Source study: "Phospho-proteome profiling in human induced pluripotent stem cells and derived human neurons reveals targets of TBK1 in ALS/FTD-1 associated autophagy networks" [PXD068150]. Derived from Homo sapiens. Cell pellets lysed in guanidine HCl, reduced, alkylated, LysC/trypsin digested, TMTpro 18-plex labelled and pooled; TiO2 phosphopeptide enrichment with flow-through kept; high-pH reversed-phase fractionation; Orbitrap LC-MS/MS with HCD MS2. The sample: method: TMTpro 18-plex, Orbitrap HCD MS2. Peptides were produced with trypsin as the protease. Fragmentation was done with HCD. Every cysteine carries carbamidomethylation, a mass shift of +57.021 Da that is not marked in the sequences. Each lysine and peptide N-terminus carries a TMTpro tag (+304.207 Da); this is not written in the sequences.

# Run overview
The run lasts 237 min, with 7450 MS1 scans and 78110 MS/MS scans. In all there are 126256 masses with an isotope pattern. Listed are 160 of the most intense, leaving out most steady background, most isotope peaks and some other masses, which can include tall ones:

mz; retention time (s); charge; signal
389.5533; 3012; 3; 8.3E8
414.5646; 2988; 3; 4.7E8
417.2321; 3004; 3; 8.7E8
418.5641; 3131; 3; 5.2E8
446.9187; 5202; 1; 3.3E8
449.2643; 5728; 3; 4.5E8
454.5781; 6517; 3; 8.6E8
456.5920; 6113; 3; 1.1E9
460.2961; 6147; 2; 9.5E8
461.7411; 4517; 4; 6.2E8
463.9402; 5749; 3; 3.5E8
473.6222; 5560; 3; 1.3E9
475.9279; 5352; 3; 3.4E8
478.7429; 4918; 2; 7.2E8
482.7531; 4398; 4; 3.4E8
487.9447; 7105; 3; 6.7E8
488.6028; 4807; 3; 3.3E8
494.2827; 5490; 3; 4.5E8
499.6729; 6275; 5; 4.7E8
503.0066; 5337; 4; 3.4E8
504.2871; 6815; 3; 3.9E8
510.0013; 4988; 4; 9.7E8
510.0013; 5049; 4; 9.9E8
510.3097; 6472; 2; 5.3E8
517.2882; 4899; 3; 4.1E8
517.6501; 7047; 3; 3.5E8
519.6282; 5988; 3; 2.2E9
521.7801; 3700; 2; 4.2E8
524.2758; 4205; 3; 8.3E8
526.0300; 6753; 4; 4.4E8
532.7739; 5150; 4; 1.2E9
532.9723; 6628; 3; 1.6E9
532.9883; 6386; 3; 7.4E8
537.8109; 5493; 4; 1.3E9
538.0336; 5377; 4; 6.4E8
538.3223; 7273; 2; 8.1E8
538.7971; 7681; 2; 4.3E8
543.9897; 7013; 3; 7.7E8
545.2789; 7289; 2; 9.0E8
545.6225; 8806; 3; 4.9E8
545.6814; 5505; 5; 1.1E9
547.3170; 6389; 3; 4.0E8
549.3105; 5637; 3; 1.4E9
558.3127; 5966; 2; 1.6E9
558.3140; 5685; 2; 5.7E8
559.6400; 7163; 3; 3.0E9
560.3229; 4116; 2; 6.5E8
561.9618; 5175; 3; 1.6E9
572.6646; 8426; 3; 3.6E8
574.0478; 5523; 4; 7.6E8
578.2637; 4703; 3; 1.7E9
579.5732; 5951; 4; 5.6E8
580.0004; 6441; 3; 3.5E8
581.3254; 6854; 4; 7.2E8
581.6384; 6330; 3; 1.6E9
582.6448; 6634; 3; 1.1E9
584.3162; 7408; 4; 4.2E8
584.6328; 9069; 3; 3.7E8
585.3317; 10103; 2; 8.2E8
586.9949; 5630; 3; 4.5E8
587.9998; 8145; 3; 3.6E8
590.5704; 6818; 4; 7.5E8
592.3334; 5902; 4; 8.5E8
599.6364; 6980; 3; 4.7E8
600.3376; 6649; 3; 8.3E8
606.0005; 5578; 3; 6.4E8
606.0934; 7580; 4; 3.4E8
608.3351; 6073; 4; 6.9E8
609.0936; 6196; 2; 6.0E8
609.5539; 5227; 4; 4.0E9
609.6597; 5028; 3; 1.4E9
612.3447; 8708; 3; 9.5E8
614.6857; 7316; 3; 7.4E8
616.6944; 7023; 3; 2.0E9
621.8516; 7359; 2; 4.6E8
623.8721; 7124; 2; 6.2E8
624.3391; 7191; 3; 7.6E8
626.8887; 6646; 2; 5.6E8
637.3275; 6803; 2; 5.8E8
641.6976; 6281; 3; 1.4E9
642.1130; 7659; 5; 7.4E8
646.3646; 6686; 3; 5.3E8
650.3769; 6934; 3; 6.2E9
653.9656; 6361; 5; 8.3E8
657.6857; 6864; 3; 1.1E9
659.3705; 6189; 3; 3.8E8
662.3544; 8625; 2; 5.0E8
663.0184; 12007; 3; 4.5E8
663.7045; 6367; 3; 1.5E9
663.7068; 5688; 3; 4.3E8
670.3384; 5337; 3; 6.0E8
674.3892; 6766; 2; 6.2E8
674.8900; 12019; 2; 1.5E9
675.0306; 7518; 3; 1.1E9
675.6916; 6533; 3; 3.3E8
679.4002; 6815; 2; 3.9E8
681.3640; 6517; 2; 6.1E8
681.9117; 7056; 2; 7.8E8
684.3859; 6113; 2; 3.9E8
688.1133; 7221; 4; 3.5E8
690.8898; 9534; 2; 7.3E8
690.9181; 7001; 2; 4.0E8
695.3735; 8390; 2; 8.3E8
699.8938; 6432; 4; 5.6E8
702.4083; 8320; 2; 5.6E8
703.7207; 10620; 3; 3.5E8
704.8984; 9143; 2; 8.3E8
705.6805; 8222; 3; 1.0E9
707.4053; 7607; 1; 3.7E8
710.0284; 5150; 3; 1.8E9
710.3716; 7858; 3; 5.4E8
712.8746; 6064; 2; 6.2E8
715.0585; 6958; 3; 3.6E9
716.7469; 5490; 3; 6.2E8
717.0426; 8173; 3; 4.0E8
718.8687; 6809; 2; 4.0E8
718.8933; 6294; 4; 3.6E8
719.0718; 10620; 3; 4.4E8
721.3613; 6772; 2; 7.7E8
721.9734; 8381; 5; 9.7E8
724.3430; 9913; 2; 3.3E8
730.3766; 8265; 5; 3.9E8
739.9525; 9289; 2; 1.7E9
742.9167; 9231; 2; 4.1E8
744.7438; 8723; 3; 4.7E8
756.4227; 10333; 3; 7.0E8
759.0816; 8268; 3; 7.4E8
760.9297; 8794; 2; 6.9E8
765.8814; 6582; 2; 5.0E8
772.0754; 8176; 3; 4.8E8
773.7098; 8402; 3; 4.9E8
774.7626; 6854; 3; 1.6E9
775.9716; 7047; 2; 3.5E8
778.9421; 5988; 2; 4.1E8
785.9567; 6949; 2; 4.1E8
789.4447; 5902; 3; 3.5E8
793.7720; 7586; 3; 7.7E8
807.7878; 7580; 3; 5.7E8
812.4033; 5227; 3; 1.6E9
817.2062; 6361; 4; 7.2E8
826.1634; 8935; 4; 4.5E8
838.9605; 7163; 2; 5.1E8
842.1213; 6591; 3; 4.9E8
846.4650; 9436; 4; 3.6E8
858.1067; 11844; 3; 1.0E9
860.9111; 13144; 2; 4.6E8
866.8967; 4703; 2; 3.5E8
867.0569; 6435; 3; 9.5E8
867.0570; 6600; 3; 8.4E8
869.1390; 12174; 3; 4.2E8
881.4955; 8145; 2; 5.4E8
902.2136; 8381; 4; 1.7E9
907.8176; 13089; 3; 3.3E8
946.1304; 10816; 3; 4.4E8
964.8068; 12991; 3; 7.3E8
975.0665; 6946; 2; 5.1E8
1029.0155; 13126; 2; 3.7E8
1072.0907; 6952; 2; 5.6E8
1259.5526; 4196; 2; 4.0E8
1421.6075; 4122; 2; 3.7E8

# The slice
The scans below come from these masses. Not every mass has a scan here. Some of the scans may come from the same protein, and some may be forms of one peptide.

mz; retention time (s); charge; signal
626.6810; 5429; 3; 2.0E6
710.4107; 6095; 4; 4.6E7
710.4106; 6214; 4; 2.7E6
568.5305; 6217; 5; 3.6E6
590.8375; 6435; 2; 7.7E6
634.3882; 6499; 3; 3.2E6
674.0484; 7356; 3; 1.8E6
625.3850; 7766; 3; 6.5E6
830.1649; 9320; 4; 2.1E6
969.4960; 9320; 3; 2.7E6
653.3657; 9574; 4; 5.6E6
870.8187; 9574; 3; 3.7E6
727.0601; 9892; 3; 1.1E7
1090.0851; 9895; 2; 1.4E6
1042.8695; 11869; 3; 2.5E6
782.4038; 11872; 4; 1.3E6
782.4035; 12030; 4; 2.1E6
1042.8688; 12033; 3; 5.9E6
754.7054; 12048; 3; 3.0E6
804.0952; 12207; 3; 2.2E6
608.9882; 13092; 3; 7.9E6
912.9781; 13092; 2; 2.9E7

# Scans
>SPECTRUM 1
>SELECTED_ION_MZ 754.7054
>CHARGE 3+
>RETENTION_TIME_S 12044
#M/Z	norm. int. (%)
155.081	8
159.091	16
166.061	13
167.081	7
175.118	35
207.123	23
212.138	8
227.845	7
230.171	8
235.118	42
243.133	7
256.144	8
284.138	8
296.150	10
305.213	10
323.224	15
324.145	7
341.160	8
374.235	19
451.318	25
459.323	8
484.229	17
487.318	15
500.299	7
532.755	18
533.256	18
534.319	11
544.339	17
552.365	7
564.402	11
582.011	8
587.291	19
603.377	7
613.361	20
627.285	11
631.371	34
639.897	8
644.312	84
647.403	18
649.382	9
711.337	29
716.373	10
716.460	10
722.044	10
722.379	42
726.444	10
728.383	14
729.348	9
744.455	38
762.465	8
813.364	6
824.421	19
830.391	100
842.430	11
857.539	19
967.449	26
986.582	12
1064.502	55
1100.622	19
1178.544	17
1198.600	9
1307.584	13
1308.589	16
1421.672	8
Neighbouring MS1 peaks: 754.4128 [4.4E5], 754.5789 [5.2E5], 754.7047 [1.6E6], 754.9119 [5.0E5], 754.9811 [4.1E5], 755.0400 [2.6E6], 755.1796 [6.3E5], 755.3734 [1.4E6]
Peak assignments:
175.12  y1 +R
587.29  y4 +PWE
644.31  y5 +G
830.39  y6 +W
967.45  y7 +H
484.23  y7^2
1064.50  y8 +P
532.76  y8^2
1178.54  y9 +N
1307.58  y10 +E
729.35  b4
842.43  b5 +L
1198.60  b8 +LEN
627.29  y5-NH3
813.36  y6-NH3
487.32  b2-H3PO4
544.34  b3-H3PO4
631.37  b4-H3PO4
711.34  b4-H2O
744.46  b5-H3PO4
824.42  b5-H2O
857.54  b6-H3PO4
986.58  b7-H3PO4
1100.62  b8-H3PO4
722.04  precursor-H3PO4^3
155.08  internal GP
207.12  internal PH-CO
235.12  internal PH
243.13  internal LE
256.14  internal PW-CO
284.14  internal PW
296.15  internal HW-CO
324.15  internal HW
341.16  internal WGP
159.09  imm. W
305.21  tag ion
533.26  y8^2+i
1308.59  y10+i
Interpretation: S[Phospho]IGSLLENPHWGPWER (99%)
From: Transcription factor 20 (TCF20, Q9UGU0)

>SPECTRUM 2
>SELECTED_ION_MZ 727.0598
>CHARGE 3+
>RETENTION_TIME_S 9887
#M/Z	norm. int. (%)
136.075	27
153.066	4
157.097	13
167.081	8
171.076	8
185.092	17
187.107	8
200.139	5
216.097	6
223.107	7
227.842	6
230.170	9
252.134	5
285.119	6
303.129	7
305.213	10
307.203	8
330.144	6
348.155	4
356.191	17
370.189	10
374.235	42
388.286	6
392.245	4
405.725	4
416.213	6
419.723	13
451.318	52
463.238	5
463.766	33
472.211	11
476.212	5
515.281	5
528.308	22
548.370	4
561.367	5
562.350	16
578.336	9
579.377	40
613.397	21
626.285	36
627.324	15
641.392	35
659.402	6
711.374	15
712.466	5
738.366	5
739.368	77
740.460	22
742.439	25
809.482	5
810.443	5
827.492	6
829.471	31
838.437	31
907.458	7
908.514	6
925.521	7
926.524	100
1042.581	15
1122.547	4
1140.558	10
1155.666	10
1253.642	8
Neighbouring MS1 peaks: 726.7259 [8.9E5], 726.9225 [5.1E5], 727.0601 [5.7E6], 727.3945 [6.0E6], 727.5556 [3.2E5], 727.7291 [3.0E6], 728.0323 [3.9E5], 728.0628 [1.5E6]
Peak assignments:
451.32  y1 +K
579.38  y2 +Q
742.44  y3 +Y
829.47  y4 +S
926.52  y5 +P
463.77  y5^2
472.21  b1 +S[Phospho]
626.29  b3 +PG
739.37  b4 +I
838.44  b5 +V
1140.56  b8 +STN
1253.64  b9 +L
561.37  y2-H2O
562.35  y2-NH3
908.51  y5-H2O
528.31  b3-H3PO4
641.39  b4-H3PO4
740.46  b5-H3PO4
827.49  b6-H3PO4
907.46  b6-H2O
1042.58  b8-H3PO4
1122.55  b8-H2O
1155.67  b9-H3PO4
711.37  a4
810.44  a5
157.10  internal PS-CO
167.08  internal PS-H2O
185.09  internal PS
187.11  internal VS
216.10  internal TN
285.12  internal STN-H2O
303.13  internal STN
330.14  internal PSY-H2O
348.16  internal PSY
416.21  internal STNL
476.21  internal PSYQ
136.08  imm. Y
305.21  tag ion
Interpretation: S[Phospho]PGIVSTNLPSYQK (99%)
From: Myotubularin-related protein 13 (SBF2, Q86WG5)

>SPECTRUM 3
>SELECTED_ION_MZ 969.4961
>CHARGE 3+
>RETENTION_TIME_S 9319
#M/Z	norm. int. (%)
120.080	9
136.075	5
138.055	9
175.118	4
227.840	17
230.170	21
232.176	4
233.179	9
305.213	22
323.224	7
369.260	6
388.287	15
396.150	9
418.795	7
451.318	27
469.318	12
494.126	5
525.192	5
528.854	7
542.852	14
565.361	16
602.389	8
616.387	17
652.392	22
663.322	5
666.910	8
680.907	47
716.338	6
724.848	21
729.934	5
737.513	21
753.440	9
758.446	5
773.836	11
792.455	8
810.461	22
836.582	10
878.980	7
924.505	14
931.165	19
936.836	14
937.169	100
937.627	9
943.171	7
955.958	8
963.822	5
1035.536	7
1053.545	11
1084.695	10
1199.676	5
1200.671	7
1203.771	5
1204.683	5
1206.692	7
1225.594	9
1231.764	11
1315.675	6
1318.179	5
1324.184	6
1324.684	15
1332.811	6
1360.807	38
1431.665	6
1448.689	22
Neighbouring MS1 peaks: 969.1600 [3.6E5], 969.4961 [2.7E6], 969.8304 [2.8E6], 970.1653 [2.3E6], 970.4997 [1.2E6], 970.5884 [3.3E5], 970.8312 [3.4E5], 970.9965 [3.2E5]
Peak assignments:
451.32  y1 +K
565.36  y2 +N
652.39  y3 +S
753.44  y4 +T
810.46  y5 +G
924.51  y6 +N
1053.55  y7 +E
1225.59  y9 +GD
773.84  y12^2 +PGS[Phospho]
737.51  b1 +K
369.26  b1^2
836.58  b2 +V
418.80  b2^2
937.63  b3 +T
469.32  b3^2
1084.70  b4 +F
542.85  b4^2
1231.76  b5 +F
616.39  b5^2
1360.81  b6 +E
680.91  b6^2
792.46  y5-H2O
1035.54  y7-H2O
1448.69  y12-H3PO4
724.85  y12-H3PO4^2
1203.77  a5
1332.81  a6
936.84  precursor-H3PO4^3
963.82  precursor-NH3^3
494.13  internal PGS[Phospho]GD
120.08  imm. F
305.21  tag ion
Interpretation: KVTFFEPGS[Phospho]GDENGTSNK (99%)
From: Double-stranded RNA-binding protein Staufen homolog 1 (STAU1, O95793)

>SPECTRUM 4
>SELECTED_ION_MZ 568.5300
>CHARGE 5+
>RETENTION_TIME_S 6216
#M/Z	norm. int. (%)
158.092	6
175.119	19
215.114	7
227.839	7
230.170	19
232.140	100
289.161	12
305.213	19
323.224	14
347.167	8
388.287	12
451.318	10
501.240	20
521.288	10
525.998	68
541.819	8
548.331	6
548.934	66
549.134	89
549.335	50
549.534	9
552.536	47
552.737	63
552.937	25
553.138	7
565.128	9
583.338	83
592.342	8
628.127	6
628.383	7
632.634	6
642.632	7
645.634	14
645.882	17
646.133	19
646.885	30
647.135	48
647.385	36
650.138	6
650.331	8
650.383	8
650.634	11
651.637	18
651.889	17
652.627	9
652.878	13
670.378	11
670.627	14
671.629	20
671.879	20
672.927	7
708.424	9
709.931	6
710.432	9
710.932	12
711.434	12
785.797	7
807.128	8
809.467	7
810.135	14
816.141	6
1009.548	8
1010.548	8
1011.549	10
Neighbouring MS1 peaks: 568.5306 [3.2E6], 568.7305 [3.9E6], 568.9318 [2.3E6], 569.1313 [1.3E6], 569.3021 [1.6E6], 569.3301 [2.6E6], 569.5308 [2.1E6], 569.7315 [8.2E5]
Peak assignments:
175.12  y1 +R
232.14  y2 +G
347.17  y3 +D
501.24  y5 +PG
526.00  y9^3
521.29  b2 +SE
650.33  b3 +E
541.82  b4^2 +K
158.09  y1-NH3
215.11  y2-NH3
583.34  b5-H3PO4^2
548.93  precursor-H3PO4^5
565.13  precursor-NH3^5
305.21  tag ion
549.13  precursor-H3PO4^5+i
549.34  precursor-H3PO4^5+2i
549.53  precursor-H3PO4^5+3i
Interpretation: SEEKT[Phospho]PIKKPGDGR (99%)
From: Double-stranded RNA-binding protein Staufen homolog 1 (STAU1, O95793)

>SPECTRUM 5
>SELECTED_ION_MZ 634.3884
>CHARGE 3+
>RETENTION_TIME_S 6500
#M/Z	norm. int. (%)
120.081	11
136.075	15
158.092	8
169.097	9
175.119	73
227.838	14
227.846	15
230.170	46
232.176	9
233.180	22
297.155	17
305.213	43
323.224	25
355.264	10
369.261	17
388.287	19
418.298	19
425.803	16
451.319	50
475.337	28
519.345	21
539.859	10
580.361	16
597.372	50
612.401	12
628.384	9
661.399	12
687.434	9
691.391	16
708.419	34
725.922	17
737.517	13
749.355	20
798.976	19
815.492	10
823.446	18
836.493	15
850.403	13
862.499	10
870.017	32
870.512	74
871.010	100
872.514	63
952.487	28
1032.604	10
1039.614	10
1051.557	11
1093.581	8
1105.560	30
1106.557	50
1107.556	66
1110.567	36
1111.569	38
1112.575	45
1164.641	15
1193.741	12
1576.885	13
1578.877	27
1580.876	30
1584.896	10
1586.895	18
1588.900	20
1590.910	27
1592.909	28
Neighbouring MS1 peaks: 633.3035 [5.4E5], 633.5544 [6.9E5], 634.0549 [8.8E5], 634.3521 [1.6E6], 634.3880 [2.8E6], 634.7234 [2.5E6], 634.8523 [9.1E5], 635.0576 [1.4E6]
Peak assignments:
451.32  y1 +K
580.36  y2 +E
708.42  y3 +Q
823.45  y4 +D
952.49  y5 +E
1051.56  y6 +V
1164.64  y7 +L
737.52  b1 +K
369.26  b1^2
425.80  b2^2 +L
475.34  b3^2 +V
539.86  b4^2 +E
1193.74  b5 +D
597.37  b5^2
661.40  b6^2 +Q
725.92  b7^2 +E
691.39  y3-NH3
628.38  precursor-H2O^3
305.21  tag ion
Interpretation: KLVEDQEK (99%)
From: B-cell receptor-associated protein 29 (BCAP29, Q9UHQ4)

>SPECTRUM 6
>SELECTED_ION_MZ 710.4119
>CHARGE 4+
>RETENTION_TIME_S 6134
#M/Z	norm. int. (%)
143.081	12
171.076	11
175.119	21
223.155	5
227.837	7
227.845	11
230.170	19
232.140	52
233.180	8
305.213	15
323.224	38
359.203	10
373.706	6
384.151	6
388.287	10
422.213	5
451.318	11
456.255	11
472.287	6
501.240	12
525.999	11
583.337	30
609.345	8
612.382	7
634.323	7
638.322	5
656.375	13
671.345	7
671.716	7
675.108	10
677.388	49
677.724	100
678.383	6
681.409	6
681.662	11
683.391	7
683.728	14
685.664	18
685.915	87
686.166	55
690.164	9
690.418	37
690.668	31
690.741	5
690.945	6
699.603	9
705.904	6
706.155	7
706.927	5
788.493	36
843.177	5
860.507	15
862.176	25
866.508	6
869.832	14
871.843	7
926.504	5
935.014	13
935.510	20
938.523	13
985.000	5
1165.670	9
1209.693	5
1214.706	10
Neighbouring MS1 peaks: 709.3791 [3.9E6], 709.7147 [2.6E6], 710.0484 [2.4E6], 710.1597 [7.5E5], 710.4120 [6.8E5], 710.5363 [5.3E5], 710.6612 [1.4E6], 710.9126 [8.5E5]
The same neutral mass as scan 4, at another charge. The peaks in common include that scan's y1, y2, y5 and y9^3.
Peak assignments:
175.12  y1 +R
232.14  y2 +G
501.24  y5 +PGD
788.49  y9^2
526.00  y9^3
869.83  b12^3
1165.67  b5-H3PO4
583.34  b5-H3PO4^2
685.92  precursor-H3PO4^4
705.90  precursor-H2O^4
706.16  precursor-NH3^4
305.21  tag ion
686.17  precursor-H3PO4^4+i
Interpretation: SEEKT[Phospho]PIKKPGDGR (60%) or S[Phospho]EEKTPIKKPGDGR (30%)
The site of the modification is ambiguous.
From: Double-stranded RNA-binding protein Staufen homolog 1 (STAU1, O95793)

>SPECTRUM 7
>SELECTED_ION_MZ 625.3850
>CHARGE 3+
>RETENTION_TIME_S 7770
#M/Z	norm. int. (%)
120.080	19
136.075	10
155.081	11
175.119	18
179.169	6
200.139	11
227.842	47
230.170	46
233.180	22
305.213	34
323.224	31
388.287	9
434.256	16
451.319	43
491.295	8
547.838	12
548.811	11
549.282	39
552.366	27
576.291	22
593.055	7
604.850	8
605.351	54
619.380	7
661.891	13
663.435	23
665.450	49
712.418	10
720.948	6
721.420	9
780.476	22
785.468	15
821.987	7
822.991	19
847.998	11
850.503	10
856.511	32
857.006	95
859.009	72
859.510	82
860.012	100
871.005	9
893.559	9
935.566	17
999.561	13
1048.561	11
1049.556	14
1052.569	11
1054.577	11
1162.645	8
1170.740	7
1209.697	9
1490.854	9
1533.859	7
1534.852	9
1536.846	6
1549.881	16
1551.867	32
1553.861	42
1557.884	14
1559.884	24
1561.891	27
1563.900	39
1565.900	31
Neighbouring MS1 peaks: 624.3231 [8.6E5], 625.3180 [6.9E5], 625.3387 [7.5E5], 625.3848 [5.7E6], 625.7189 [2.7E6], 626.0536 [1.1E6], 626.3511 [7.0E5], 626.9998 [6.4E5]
Peak assignments:
451.32  y1 +K
552.37  y2 +T
665.45  y3 +L
780.48  y4 +D
893.56  y5 +L
663.44  y6^2 +K
720.95  y7^2 +D
434.26  b1 +E
549.28  b2 +D
491.30  b3^2 +K
547.84  b4^2 +L
1209.70  b5 +D
605.35  b5^2
661.89  b6^2 +L
712.42  b7^2 +T
619.38  precursor-H2O^3
305.21  tag ion
Interpretation: EDKLDLTK (99%)
From: HIRA-interacting protein 3 (HIRIP3, Q9BW71)

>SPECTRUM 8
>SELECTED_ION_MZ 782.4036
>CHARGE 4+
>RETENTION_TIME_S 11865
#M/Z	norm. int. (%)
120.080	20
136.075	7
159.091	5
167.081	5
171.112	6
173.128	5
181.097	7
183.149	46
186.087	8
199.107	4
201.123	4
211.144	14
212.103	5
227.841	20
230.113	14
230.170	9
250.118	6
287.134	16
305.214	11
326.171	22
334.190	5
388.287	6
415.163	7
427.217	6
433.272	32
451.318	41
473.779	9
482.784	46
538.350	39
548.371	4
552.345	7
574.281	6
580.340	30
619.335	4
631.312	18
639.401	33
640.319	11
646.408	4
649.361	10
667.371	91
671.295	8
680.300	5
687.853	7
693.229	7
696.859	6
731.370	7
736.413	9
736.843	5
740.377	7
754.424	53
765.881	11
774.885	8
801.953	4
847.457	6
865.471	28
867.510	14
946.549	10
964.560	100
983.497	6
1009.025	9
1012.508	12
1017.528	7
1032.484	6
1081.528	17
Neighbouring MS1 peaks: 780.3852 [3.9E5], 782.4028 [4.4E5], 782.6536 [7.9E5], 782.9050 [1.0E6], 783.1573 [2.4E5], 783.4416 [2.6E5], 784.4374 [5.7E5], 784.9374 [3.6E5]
Peak assignments:
451.32  y1 +K
538.35  y2 +S
639.40  y3 +T
754.42  y4 +D
867.51  y5 +L
964.56  y6 +P
482.78  y6^2
433.27  b1 +Q
580.34  b2 +F
667.37  b3 +S
865.47  b5 +PT
1012.51  b6 +M[Oxidation]
736.41  y4-H2O
946.55  y6-H2O
473.78  y6-H2O^2
649.36  b3-H2O
847.46  b5-H2O
1081.53  b7-H3PO4
552.35  a2
171.11  internal PT-CO
173.13  internal LS-CO
181.10  internal PT-H2O
183.15  internal PL-CO
186.09  internal QG
199.11  internal PT
201.12  internal LS
211.14  internal PL
212.10  internal TQ-H2O
230.11  internal TQ
287.13  internal TQG
326.17  internal PLD
427.22  internal PLDT
120.08  imm. F
305.21  tag ion
Interpretation: QFSPTM[Oxidation]S[Phospho]PTLSSITQGVPLDTSK (95%)
From: CREB-regulated transcription coactivator 2 (CRTC2, Q53ET0)

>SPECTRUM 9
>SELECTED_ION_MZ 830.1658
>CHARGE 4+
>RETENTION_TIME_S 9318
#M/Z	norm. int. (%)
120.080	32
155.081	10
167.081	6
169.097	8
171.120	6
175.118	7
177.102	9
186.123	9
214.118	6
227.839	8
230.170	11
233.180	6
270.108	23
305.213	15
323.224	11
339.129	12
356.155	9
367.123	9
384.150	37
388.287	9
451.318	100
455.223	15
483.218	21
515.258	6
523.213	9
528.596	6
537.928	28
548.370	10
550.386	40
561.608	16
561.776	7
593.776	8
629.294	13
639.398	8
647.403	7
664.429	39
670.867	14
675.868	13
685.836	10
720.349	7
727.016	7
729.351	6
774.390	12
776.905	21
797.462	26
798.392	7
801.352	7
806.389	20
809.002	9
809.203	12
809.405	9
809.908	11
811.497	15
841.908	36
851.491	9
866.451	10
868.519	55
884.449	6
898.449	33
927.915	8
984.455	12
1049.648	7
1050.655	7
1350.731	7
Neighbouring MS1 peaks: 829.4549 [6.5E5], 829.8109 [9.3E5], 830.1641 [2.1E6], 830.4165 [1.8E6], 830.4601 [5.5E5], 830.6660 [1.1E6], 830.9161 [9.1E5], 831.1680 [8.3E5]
Peak assignments: none
Interpretation: no confident match

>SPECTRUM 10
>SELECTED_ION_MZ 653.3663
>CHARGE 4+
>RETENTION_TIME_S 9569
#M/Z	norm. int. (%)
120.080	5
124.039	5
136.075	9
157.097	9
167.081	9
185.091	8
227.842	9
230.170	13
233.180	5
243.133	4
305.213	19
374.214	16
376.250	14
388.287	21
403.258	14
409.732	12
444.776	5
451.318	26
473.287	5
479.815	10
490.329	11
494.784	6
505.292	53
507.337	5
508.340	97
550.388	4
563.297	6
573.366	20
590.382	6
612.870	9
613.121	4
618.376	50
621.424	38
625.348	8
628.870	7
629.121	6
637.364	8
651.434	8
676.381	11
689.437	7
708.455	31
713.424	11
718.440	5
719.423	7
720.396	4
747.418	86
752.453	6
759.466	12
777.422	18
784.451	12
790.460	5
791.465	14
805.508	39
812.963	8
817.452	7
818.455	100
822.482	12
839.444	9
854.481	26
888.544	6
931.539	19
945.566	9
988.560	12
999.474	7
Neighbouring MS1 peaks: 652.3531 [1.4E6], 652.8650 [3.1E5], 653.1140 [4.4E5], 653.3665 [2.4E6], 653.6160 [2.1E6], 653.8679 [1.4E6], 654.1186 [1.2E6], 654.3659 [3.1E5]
Peak assignments:
451.32  y1 +K
508.34  y2 +G
621.42  y3 +L
708.46  y4 +S
805.51  y5 +P
403.26  y5^2
376.25  b1 +A
505.29  b2 +E
618.38  b3 +L
747.42  b4 +E
818.46  b5 +A
931.54  b6 +L
988.56  b7 +G
784.45  b9^2 +M[Oxidation]K
812.96  b10^2 +G
490.33  y2-H2O
888.54  y6-H3PO4
444.78  y6-H3PO4^2
945.57  y7-H3PO4
473.29  y7-H3PO4^2
689.44  y8-H3PO4^2
791.47  y10-H3PO4^2
854.48  b11-H3PO4^2
590.38  a3
719.42  a4
790.46  a5
628.87  precursor-H3PO4^4
637.36  precursor-CH4SO^4
157.10  internal PS-CO
167.08  internal PS-H2O
185.09  internal PS
243.13  internal EL
305.21  tag ion
629.12  precursor-H3PO4^4+i
Interpretation: AELEALGM[Oxidation]KGT[Phospho]PSLGK (99%)
From: HIRA-interacting protein 3 (HIRIP3, Q9BW71)

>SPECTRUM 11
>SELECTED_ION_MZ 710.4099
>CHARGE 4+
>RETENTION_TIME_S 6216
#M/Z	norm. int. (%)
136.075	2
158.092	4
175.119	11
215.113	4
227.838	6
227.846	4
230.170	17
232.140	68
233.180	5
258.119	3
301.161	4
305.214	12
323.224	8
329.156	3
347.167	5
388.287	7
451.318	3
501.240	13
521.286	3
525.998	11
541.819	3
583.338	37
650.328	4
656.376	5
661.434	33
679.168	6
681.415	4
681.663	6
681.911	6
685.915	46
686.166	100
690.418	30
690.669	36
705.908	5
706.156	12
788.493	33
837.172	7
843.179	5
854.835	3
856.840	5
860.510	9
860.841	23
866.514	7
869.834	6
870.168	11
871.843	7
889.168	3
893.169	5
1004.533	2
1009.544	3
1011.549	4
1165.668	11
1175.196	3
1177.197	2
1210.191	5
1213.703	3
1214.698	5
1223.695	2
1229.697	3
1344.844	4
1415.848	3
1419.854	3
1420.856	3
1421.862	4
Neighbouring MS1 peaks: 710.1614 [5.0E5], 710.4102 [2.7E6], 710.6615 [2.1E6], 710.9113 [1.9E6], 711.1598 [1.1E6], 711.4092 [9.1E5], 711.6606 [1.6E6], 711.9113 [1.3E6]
Same neutral mass as scan 4, at another charge and at about the same time. The peaks in common include scan 4's b2, b3, b4^2, y1, y2, y3, y5 and y9^3.
Peak assignments:
175.12  y1 +R
232.14  y2 +G
347.17  y3 +D
501.24  y5 +PG
788.49  y9^2
526.00  y9^3
521.29  b2 +SE
650.33  b3 +E
541.82  b4^2 +K
869.83  b12^3
158.09  y1-NH3
215.11  y2-NH3
329.16  y3-H2O
1175.20  y13-H3PO4^2
1165.67  b5-H3PO4
583.34  b5-H3PO4^2
685.92  precursor-H3PO4^4
705.91  precursor-H2O^4
706.16  precursor-NH3^4
305.21  tag ion
686.17  precursor-H3PO4^4+i
870.17  b12^3+i
Interpretation: SEEKT[Phospho]PIKKPGDGR (99%)
From: Double-stranded RNA-binding protein Staufen homolog 1 (STAU1, O95793)

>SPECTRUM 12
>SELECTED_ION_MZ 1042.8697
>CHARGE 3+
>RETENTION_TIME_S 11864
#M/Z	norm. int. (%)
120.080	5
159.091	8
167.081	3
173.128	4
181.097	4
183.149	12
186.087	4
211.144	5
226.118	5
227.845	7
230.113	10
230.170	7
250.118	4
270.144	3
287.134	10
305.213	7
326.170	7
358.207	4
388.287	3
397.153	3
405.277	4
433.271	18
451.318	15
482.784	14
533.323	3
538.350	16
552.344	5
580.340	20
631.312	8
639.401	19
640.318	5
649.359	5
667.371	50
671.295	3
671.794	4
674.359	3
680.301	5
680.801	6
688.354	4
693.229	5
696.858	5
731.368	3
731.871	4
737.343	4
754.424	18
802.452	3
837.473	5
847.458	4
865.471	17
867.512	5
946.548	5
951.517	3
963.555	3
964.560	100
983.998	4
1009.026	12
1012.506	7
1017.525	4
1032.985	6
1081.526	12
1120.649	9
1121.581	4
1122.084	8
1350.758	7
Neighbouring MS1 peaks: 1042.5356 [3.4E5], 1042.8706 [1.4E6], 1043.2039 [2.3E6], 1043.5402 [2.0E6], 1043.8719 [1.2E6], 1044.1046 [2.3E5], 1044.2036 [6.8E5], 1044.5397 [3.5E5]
The same neutral mass as scan 8, in a different charge state and at about the same time. Recurring here: that scan's b6, y1, y2, y3, y4, y5, y6 and y6^2.
Peak assignments:
451.32  y1 +K
538.35  y2 +S
639.40  y3 +T
754.42  y4 +D
867.51  y5 +L
964.56  y6 +P
482.78  y6^2
1120.65  y8 +GV
433.27  b1 +Q
580.34  b2 +F
667.37  b3 +S
865.47  b5 +PT
1012.51  b6 +M[Oxidation]
946.55  y6-H2O
649.36  b3-H2O
847.46  b5-H2O
1081.53  b7-H3PO4
405.28  a1
552.34  a2
837.47  a5
183.15  internal PL-CO
186.09  internal QG
211.14  internal PL
230.11  internal TQ
287.13  internal TQG
326.17  internal PLD
120.08  imm. F
305.21  tag ion
Interpretation: QFSPTM[Oxidation]S[Phospho]PTLSSITQGVPLDTSK (95%)
From: CREB-regulated transcription coactivator 2 (CRTC2, Q53ET0)

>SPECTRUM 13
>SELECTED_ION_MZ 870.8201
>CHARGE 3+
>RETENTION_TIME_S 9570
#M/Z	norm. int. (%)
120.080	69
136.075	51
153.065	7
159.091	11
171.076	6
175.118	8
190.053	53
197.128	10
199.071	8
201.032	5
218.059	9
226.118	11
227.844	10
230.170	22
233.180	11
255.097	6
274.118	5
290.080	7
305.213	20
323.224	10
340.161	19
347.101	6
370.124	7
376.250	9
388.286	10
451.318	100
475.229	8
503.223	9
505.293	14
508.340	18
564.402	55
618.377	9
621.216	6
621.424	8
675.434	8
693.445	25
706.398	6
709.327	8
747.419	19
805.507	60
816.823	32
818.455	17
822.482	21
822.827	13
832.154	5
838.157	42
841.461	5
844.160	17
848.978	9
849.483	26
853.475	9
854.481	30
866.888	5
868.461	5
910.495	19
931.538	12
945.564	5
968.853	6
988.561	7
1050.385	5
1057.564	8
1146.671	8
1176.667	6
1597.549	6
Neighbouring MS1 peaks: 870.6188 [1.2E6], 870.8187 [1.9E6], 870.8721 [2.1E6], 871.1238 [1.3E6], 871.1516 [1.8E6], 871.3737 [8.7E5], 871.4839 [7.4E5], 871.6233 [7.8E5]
The same neutral mass as scan 10, at another charge and at about the same time. Shared peaks include scan 10's b4, b5, b6, b7, y1, y2, y3 and y5.
Peak assignments:
451.32  y1 +K
508.34  y2 +G
621.42  y3 +L
805.51  y5 +PS
376.25  b1 +A
505.29  b2 +E
618.38  b3 +L
747.42  b4 +E
818.46  b5 +A
931.54  b6 +L
988.56  b7 +G
945.56  y7-H3PO4
854.48  b11-H3PO4^2
838.16  precursor-H3PO4^3
849.48  precursor-CH4SO^3
305.21  tag ion
Interpretation: AELEALGM[Oxidation]KGT[Phospho]PSLGK (99%)
From: HIRA-interacting protein 3 (HIRIP3, Q9BW71)

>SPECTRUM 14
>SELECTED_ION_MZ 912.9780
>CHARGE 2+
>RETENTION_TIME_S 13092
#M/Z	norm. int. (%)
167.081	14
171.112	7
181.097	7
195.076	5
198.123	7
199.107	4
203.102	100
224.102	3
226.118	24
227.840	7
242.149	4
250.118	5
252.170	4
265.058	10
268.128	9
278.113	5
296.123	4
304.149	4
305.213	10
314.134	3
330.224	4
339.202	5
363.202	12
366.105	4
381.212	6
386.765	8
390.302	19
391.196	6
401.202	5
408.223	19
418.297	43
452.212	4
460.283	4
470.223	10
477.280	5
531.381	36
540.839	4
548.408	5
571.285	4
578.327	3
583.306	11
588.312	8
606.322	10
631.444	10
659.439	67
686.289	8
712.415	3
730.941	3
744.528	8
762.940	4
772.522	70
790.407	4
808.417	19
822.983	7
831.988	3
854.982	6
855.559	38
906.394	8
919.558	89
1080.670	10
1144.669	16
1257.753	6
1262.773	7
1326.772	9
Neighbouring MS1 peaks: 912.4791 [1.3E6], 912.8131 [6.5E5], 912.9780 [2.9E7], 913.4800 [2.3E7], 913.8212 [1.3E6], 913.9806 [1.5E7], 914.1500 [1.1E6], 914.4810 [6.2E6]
Peak assignments:
203.10  y2 +PS
304.15  y3 +T
401.20  y4 +P
906.39  y8
418.30  b1 +I
531.38  b2 +L
659.44  b3 +Q
772.52  b4 +L
919.56  b5 +M[Oxidation]
1144.67  b7 +PQ
1257.75  b8 +L
470.22  y5-H3PO4
583.31  y6-H3PO4
808.42  y8-H3PO4
855.56  b5-CH4SO
1080.67  b7-CH4SO
1326.77  b9-H3PO4
390.30  a1
631.44  a3
744.53  a4
171.11  internal PT-CO
181.10  internal PT-H2O
198.12  internal PQ-CO
199.11  internal PT
226.12  internal PQ
242.15  internal LQ
265.06  internal S[Phospho]P
339.20  internal PQL
366.11  internal S[Phospho]PT
305.21  tag ion
Interpretation: ILQLM[Oxidation]PQLS[Phospho]PTPS (99%)
From: Transcription factor 20 (TCF20, Q9UGU0)

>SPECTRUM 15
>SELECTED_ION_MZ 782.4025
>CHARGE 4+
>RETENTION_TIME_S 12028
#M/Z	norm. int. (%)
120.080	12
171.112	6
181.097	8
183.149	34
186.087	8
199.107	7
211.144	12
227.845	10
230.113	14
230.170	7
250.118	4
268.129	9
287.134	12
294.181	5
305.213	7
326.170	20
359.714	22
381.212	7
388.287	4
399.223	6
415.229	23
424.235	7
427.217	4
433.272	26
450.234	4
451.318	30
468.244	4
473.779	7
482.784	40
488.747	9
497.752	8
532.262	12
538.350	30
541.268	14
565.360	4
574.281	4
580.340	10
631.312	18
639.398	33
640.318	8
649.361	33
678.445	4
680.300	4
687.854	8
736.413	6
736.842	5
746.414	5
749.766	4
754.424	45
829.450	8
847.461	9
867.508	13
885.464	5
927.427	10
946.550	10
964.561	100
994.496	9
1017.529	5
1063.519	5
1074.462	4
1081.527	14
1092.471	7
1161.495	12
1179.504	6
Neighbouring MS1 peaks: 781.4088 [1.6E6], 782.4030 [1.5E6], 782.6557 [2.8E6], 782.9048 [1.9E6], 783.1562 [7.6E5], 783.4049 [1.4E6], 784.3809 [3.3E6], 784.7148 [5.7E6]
The same precursor as scan 8, but 3 min later. A modification may sit on another residue here, which would move the fragments between the two sites. Recurring here: scan 8's b2, y1, y2, y3, y4, y5, y6 and y6^2.
Peak assignments:
451.32  y1 +K
538.35  y2 +S
639.40  y3 +T
754.42  y4 +D
867.51  y5 +L
964.56  y6 +P
482.78  y6^2
433.27  b1 +Q
580.34  b2 +F
1092.47  b6
1179.50  b7 +S
736.41  y4-H2O
946.55  y6-H2O
473.78  y6-H2O^2
649.36  b3-H3PO4
746.41  b4-H3PO4
847.46  b5-H3PO4
927.43  b5-H2O
994.50  b6-H3PO4
1074.46  b6-H2O
1081.53  b7-H3PO4
1161.50  b7-H2O
171.11  internal PT-CO
181.10  internal PT-H2O
183.15  internal PL-CO
186.09  internal QG
199.11  internal PT
211.14  internal PL
230.11  internal TQ
287.13  internal TQG
326.17  internal PLD
399.22  internal SPTL
427.22  internal PLDT
120.08  imm. F
305.21  tag ion
Interpretation: QFS[Phospho]PTM[Oxidation]SPTLSSITQGVPLDTSK (99%)
From: CREB-regulated transcription coactivator 2 (CRTC2, Q53ET0)

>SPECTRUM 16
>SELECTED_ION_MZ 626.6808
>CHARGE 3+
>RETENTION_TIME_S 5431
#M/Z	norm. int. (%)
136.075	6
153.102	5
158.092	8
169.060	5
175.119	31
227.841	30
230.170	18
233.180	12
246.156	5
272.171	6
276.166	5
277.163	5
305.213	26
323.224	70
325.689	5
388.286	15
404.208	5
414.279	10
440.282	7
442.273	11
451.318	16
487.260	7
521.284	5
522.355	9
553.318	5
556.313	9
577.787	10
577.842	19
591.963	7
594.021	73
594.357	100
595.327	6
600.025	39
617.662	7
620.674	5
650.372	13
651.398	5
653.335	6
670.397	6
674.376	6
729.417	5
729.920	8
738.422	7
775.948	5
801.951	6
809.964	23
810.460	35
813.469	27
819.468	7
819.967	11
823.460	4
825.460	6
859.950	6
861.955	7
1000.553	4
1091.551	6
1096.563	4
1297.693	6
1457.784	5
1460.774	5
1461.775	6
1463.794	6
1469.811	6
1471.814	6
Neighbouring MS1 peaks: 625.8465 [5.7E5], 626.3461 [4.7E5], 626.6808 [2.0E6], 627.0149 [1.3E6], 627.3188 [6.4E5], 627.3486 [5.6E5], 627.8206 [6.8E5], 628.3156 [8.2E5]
Peak assignments: none
Interpretation: unknown

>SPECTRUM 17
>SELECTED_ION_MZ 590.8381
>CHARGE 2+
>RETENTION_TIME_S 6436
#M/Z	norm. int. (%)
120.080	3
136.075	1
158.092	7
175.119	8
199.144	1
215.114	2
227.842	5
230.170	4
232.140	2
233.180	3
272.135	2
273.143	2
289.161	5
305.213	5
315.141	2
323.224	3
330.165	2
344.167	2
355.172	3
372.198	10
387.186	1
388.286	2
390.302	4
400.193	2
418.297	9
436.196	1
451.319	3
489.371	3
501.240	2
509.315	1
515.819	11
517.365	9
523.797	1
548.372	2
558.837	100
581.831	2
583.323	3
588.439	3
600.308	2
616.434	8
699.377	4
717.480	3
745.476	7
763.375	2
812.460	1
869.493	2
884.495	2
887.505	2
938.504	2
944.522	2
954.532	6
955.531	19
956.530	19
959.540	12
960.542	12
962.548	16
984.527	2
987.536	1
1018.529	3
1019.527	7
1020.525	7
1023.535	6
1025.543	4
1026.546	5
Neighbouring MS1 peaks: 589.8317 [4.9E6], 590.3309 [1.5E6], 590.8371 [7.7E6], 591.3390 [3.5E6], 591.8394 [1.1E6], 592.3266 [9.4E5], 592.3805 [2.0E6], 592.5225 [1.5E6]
Peak assignments:
175.12  y1 +R
232.14  y2 +G
289.16  y3 +G
436.20  y4 +M[Oxidation]
763.38  y7 +VVE
418.30  b1 +L
517.37  b2 +V
616.43  b3 +V
745.48  b4 +E
158.09  y1-NH3
215.11  y2-NH3
272.14  y3-NH3
372.20  y4-CH4SO
501.24  y5-CH4SO
600.31  y6-CH4SO
699.38  y7-CH4SO
390.30  a1
489.37  a2
588.44  a3
717.48  a4
558.84  precursor-CH4SO^2
581.83  precursor-H2O^2
305.21  tag ion
Interpretation: LVVEM[Oxidation]GGR (99%)
From: Large ribosomal subunit protein uL16m (MRPL16, Q9NX20)

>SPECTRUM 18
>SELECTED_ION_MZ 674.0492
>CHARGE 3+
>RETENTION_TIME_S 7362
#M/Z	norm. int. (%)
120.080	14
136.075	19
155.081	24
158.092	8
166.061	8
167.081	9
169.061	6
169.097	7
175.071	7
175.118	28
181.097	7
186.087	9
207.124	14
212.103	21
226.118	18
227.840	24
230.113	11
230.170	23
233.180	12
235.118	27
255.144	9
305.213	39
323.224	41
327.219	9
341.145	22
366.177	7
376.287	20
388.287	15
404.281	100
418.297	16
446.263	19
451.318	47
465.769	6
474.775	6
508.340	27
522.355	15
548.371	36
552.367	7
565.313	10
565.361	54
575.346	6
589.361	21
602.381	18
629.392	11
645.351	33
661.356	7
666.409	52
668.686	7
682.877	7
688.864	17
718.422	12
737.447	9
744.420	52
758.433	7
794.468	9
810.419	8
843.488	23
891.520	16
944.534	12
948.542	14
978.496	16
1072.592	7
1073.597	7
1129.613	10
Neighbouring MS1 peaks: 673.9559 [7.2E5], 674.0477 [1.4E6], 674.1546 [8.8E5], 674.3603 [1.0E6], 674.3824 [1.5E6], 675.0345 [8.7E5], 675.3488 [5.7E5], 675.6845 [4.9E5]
Peak assignments:
451.32  y1 +K
508.34  y2 +G
565.36  y3 +G
666.41  y4 +T
737.45  y5 +A
794.47  y6 +G
891.52  y7 +P
446.26  y7^2
948.54  y8 +G
474.78  y8^2
404.28  b1 +V
629.39  b3 +PQ
744.42  b4 +D
843.49  b5 +V
944.53  b6 +T
1072.59  b7 +Q
1129.61  b8 +G
465.77  y8-H2O^2
376.29  a1
155.08  internal GP
158.09  internal QG-CO
186.09  internal QG
212.10  internal GPG
226.12  internal PQ
230.11  internal TQ
341.15  internal PQD
305.21  tag ion
1073.60  b7+i
Interpretation: VPQDVTQGPGATGGK (99%)
From: Zinc finger protein 444 (ZNF444, Q8N0Y2)

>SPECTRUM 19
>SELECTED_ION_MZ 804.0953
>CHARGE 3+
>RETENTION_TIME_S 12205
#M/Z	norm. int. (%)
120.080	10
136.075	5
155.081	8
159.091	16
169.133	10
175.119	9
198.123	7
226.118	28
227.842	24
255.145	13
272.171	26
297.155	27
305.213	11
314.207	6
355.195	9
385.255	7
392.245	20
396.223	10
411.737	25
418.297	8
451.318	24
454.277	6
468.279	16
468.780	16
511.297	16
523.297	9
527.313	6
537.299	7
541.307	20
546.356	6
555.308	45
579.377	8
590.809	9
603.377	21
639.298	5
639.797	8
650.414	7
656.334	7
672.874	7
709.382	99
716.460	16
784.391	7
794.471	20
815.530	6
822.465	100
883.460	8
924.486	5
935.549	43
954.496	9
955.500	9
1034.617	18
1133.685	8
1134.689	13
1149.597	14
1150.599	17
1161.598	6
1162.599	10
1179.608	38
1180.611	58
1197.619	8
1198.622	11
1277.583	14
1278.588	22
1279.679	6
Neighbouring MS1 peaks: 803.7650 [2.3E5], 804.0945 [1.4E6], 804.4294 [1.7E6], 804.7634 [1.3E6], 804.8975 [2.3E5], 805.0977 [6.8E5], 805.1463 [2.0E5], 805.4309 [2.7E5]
Peak assignments:
175.12  y1 +R
272.17  y2 +P
385.26  y3 +L
1277.58  y11
392.25  b1 +S
555.31  b2 +Y
709.38  b4 +PG
822.47  b5 +L
935.55  b6 +L
1034.62  b7 +V
1133.69  b8 +V
255.15  y2-NH3
454.28  y4-H3PO4
541.31  y5-H3PO4
656.33  y6-H3PO4
784.39  y7-H3PO4
883.46  y8-H3PO4
954.50  y9-H3PO4
1179.61  y11-H3PO4
537.30  b2-H2O
527.31  a2
794.47  a5
155.08  internal PG
198.12  internal PQ-CO
226.12  internal PQ
297.16  internal PQA
396.22  internal VPQA
136.08  imm. Y
305.21  tag ion
955.50  y9-H3PO4+i
Interpretation: SYPGLLVVPQAVQDSS[Phospho]LPR (85%) or SYPGLLVVPQAVQDS[Phospho]SLPR (10%)
The site of the modification is ambiguous.
From: Myotubularin-related protein 13 (SBF2, Q86WG5)

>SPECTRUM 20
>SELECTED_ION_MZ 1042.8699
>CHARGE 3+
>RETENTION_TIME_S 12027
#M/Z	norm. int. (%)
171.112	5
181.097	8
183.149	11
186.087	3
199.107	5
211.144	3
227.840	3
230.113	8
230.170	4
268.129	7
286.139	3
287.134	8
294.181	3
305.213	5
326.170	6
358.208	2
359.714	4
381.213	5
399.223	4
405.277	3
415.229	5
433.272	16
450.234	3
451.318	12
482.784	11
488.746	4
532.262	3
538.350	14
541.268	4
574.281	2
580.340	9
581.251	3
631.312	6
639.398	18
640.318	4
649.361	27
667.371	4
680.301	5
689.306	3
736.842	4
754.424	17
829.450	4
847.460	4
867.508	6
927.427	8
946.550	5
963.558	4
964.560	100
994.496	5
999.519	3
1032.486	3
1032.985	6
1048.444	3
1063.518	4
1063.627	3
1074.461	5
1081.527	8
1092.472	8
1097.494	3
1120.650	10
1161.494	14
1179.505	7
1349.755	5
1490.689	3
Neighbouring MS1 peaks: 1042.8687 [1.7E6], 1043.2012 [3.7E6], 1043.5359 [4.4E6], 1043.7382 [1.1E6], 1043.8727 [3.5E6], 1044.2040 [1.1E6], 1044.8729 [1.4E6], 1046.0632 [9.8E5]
Same precursor as scan 12, but 3 min later. A modification may sit on another residue here, which would move the fragments between the two sites. Shared peaks include that scan's y1, y2, y3, y4, y5, y6, y6^2 and y8.
Peak assignments:
451.32  y1 +K
538.35  y2 +S
639.40  y3 +T
754.42  y4 +D
867.51  y5 +L
964.56  y6 +P
482.78  y6^2
1063.63  y7 +V
1120.65  y8 +G
1349.76  y10 +TQ
433.27  b1 +Q
580.34  b2 +F
1092.47  b6
1179.51  b7 +S
1490.69  b10 +PTL
946.55  y6-H2O
649.36  b3-H3PO4
847.46  b5-H3PO4
927.43  b5-H2O
994.50  b6-H3PO4
1074.46  b6-H2O
1081.53  b7-H3PO4
1161.49  b7-H2O
405.28  a1
171.11  internal PT-CO
181.10  internal PT-H2O
183.15  internal PL-CO
186.09  internal QG
199.11  internal PT
211.14  internal PL
230.11  internal TQ
268.13  internal SPT-H2O
286.14  internal SPT
287.13  internal TQG
326.17  internal PLD
399.22  internal SPTL
305.21  tag ion
Interpretation: QFS[Phospho]PTM[Oxidation]SPTLSSITQGVPLDTSK (95%)
From: CREB-regulated transcription coactivator 2 (CRTC2, Q53ET0)

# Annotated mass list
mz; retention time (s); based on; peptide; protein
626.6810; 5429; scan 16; not assigned; -
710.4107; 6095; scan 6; SEEKT[Phospho]PIKKPGDGR (site uncertain); STAU1
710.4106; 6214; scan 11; SEEKT[Phospho]PIKKPGDGR; STAU1
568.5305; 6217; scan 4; SEEKT[Phospho]PIKKPGDGR; STAU1
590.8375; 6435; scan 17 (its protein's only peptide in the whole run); LVVEM[Oxidation]GGR; MRPL16 (rests on one peptide)
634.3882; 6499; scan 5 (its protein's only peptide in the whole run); KLVEDQEK; BCAP29 (rests on one peptide)
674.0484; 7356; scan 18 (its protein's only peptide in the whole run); VPQDVTQGPGATGGK; ZNF444 (rests on one peptide)
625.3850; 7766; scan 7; EDKLDLTK; HIRIP3
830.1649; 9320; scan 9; not assigned; -
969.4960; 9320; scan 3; KVTFFEPGS[Phospho]GDENGTSNK; STAU1
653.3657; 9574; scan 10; AELEALGM[Oxidation]KGT[Phospho]PSLGK; HIRIP3
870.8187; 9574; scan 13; AELEALGM[Oxidation]KGT[Phospho]PSLGK; HIRIP3
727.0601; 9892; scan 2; S[Phospho]PGIVSTNLPSYQK; SBF2
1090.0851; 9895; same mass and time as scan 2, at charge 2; S[Phospho]PGIVSTNLPSYQK; SBF2
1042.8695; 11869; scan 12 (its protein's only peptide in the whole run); QFSPTM[Oxidation]S[Phospho]PTLSSITQGVPLDTSK; CRTC2 (rests on one peptide)
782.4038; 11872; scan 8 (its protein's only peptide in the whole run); QFSPTM[Oxidation]S[Phospho]PTLSSITQGVPLDTSK; CRTC2 (rests on one peptide)
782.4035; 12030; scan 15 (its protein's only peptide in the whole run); QFS[Phospho]PTM[Oxidation]SPTLSSITQGVPLDTSK; CRTC2 (rests on one peptide)
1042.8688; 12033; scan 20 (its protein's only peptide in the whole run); QFS[Phospho]PTM[Oxidation]SPTLSSITQGVPLDTSK; CRTC2 (rests on one peptide)
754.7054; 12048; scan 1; S[Phospho]IGSLLENPHWGPWER; TCF20
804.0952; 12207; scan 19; SYPGLLVVPQAVQDSS[Phospho]LPR (site uncertain); SBF2
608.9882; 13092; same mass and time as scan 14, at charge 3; ILQLM[Oxidation]PQLS[Phospho]PTPS; TCF20
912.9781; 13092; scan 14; ILQLM[Oxidation]PQLS[Phospho]PTPS; TCF20

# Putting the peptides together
- Scans 1 and 14: 2 peptides of Transcription factor 20 (TCF20, Q9UGU0). These scans cover residues 411-423 and 807-822 of its 1960 residues.
- Scans 2 and 19: 2 peptides of Myotubularin-related protein 13 (SBF2, Q86WG5). These scans cover residues 1152-1170 and 1687-1700 of its 1849 residues.
- Scans 3, 4, 6 and 11: 2 peptides of Double-stranded RNA-binding protein Staufen homolog 1 (STAU1, O95793). These scans cover residues 368-399 of its 577 residues.
- Scans 7, 10 and 13: 2 peptides of HIRA-interacting protein 3 (HIRIP3, Q9BW71). These scans cover residues 70-77 and 461-476 of its 556 residues.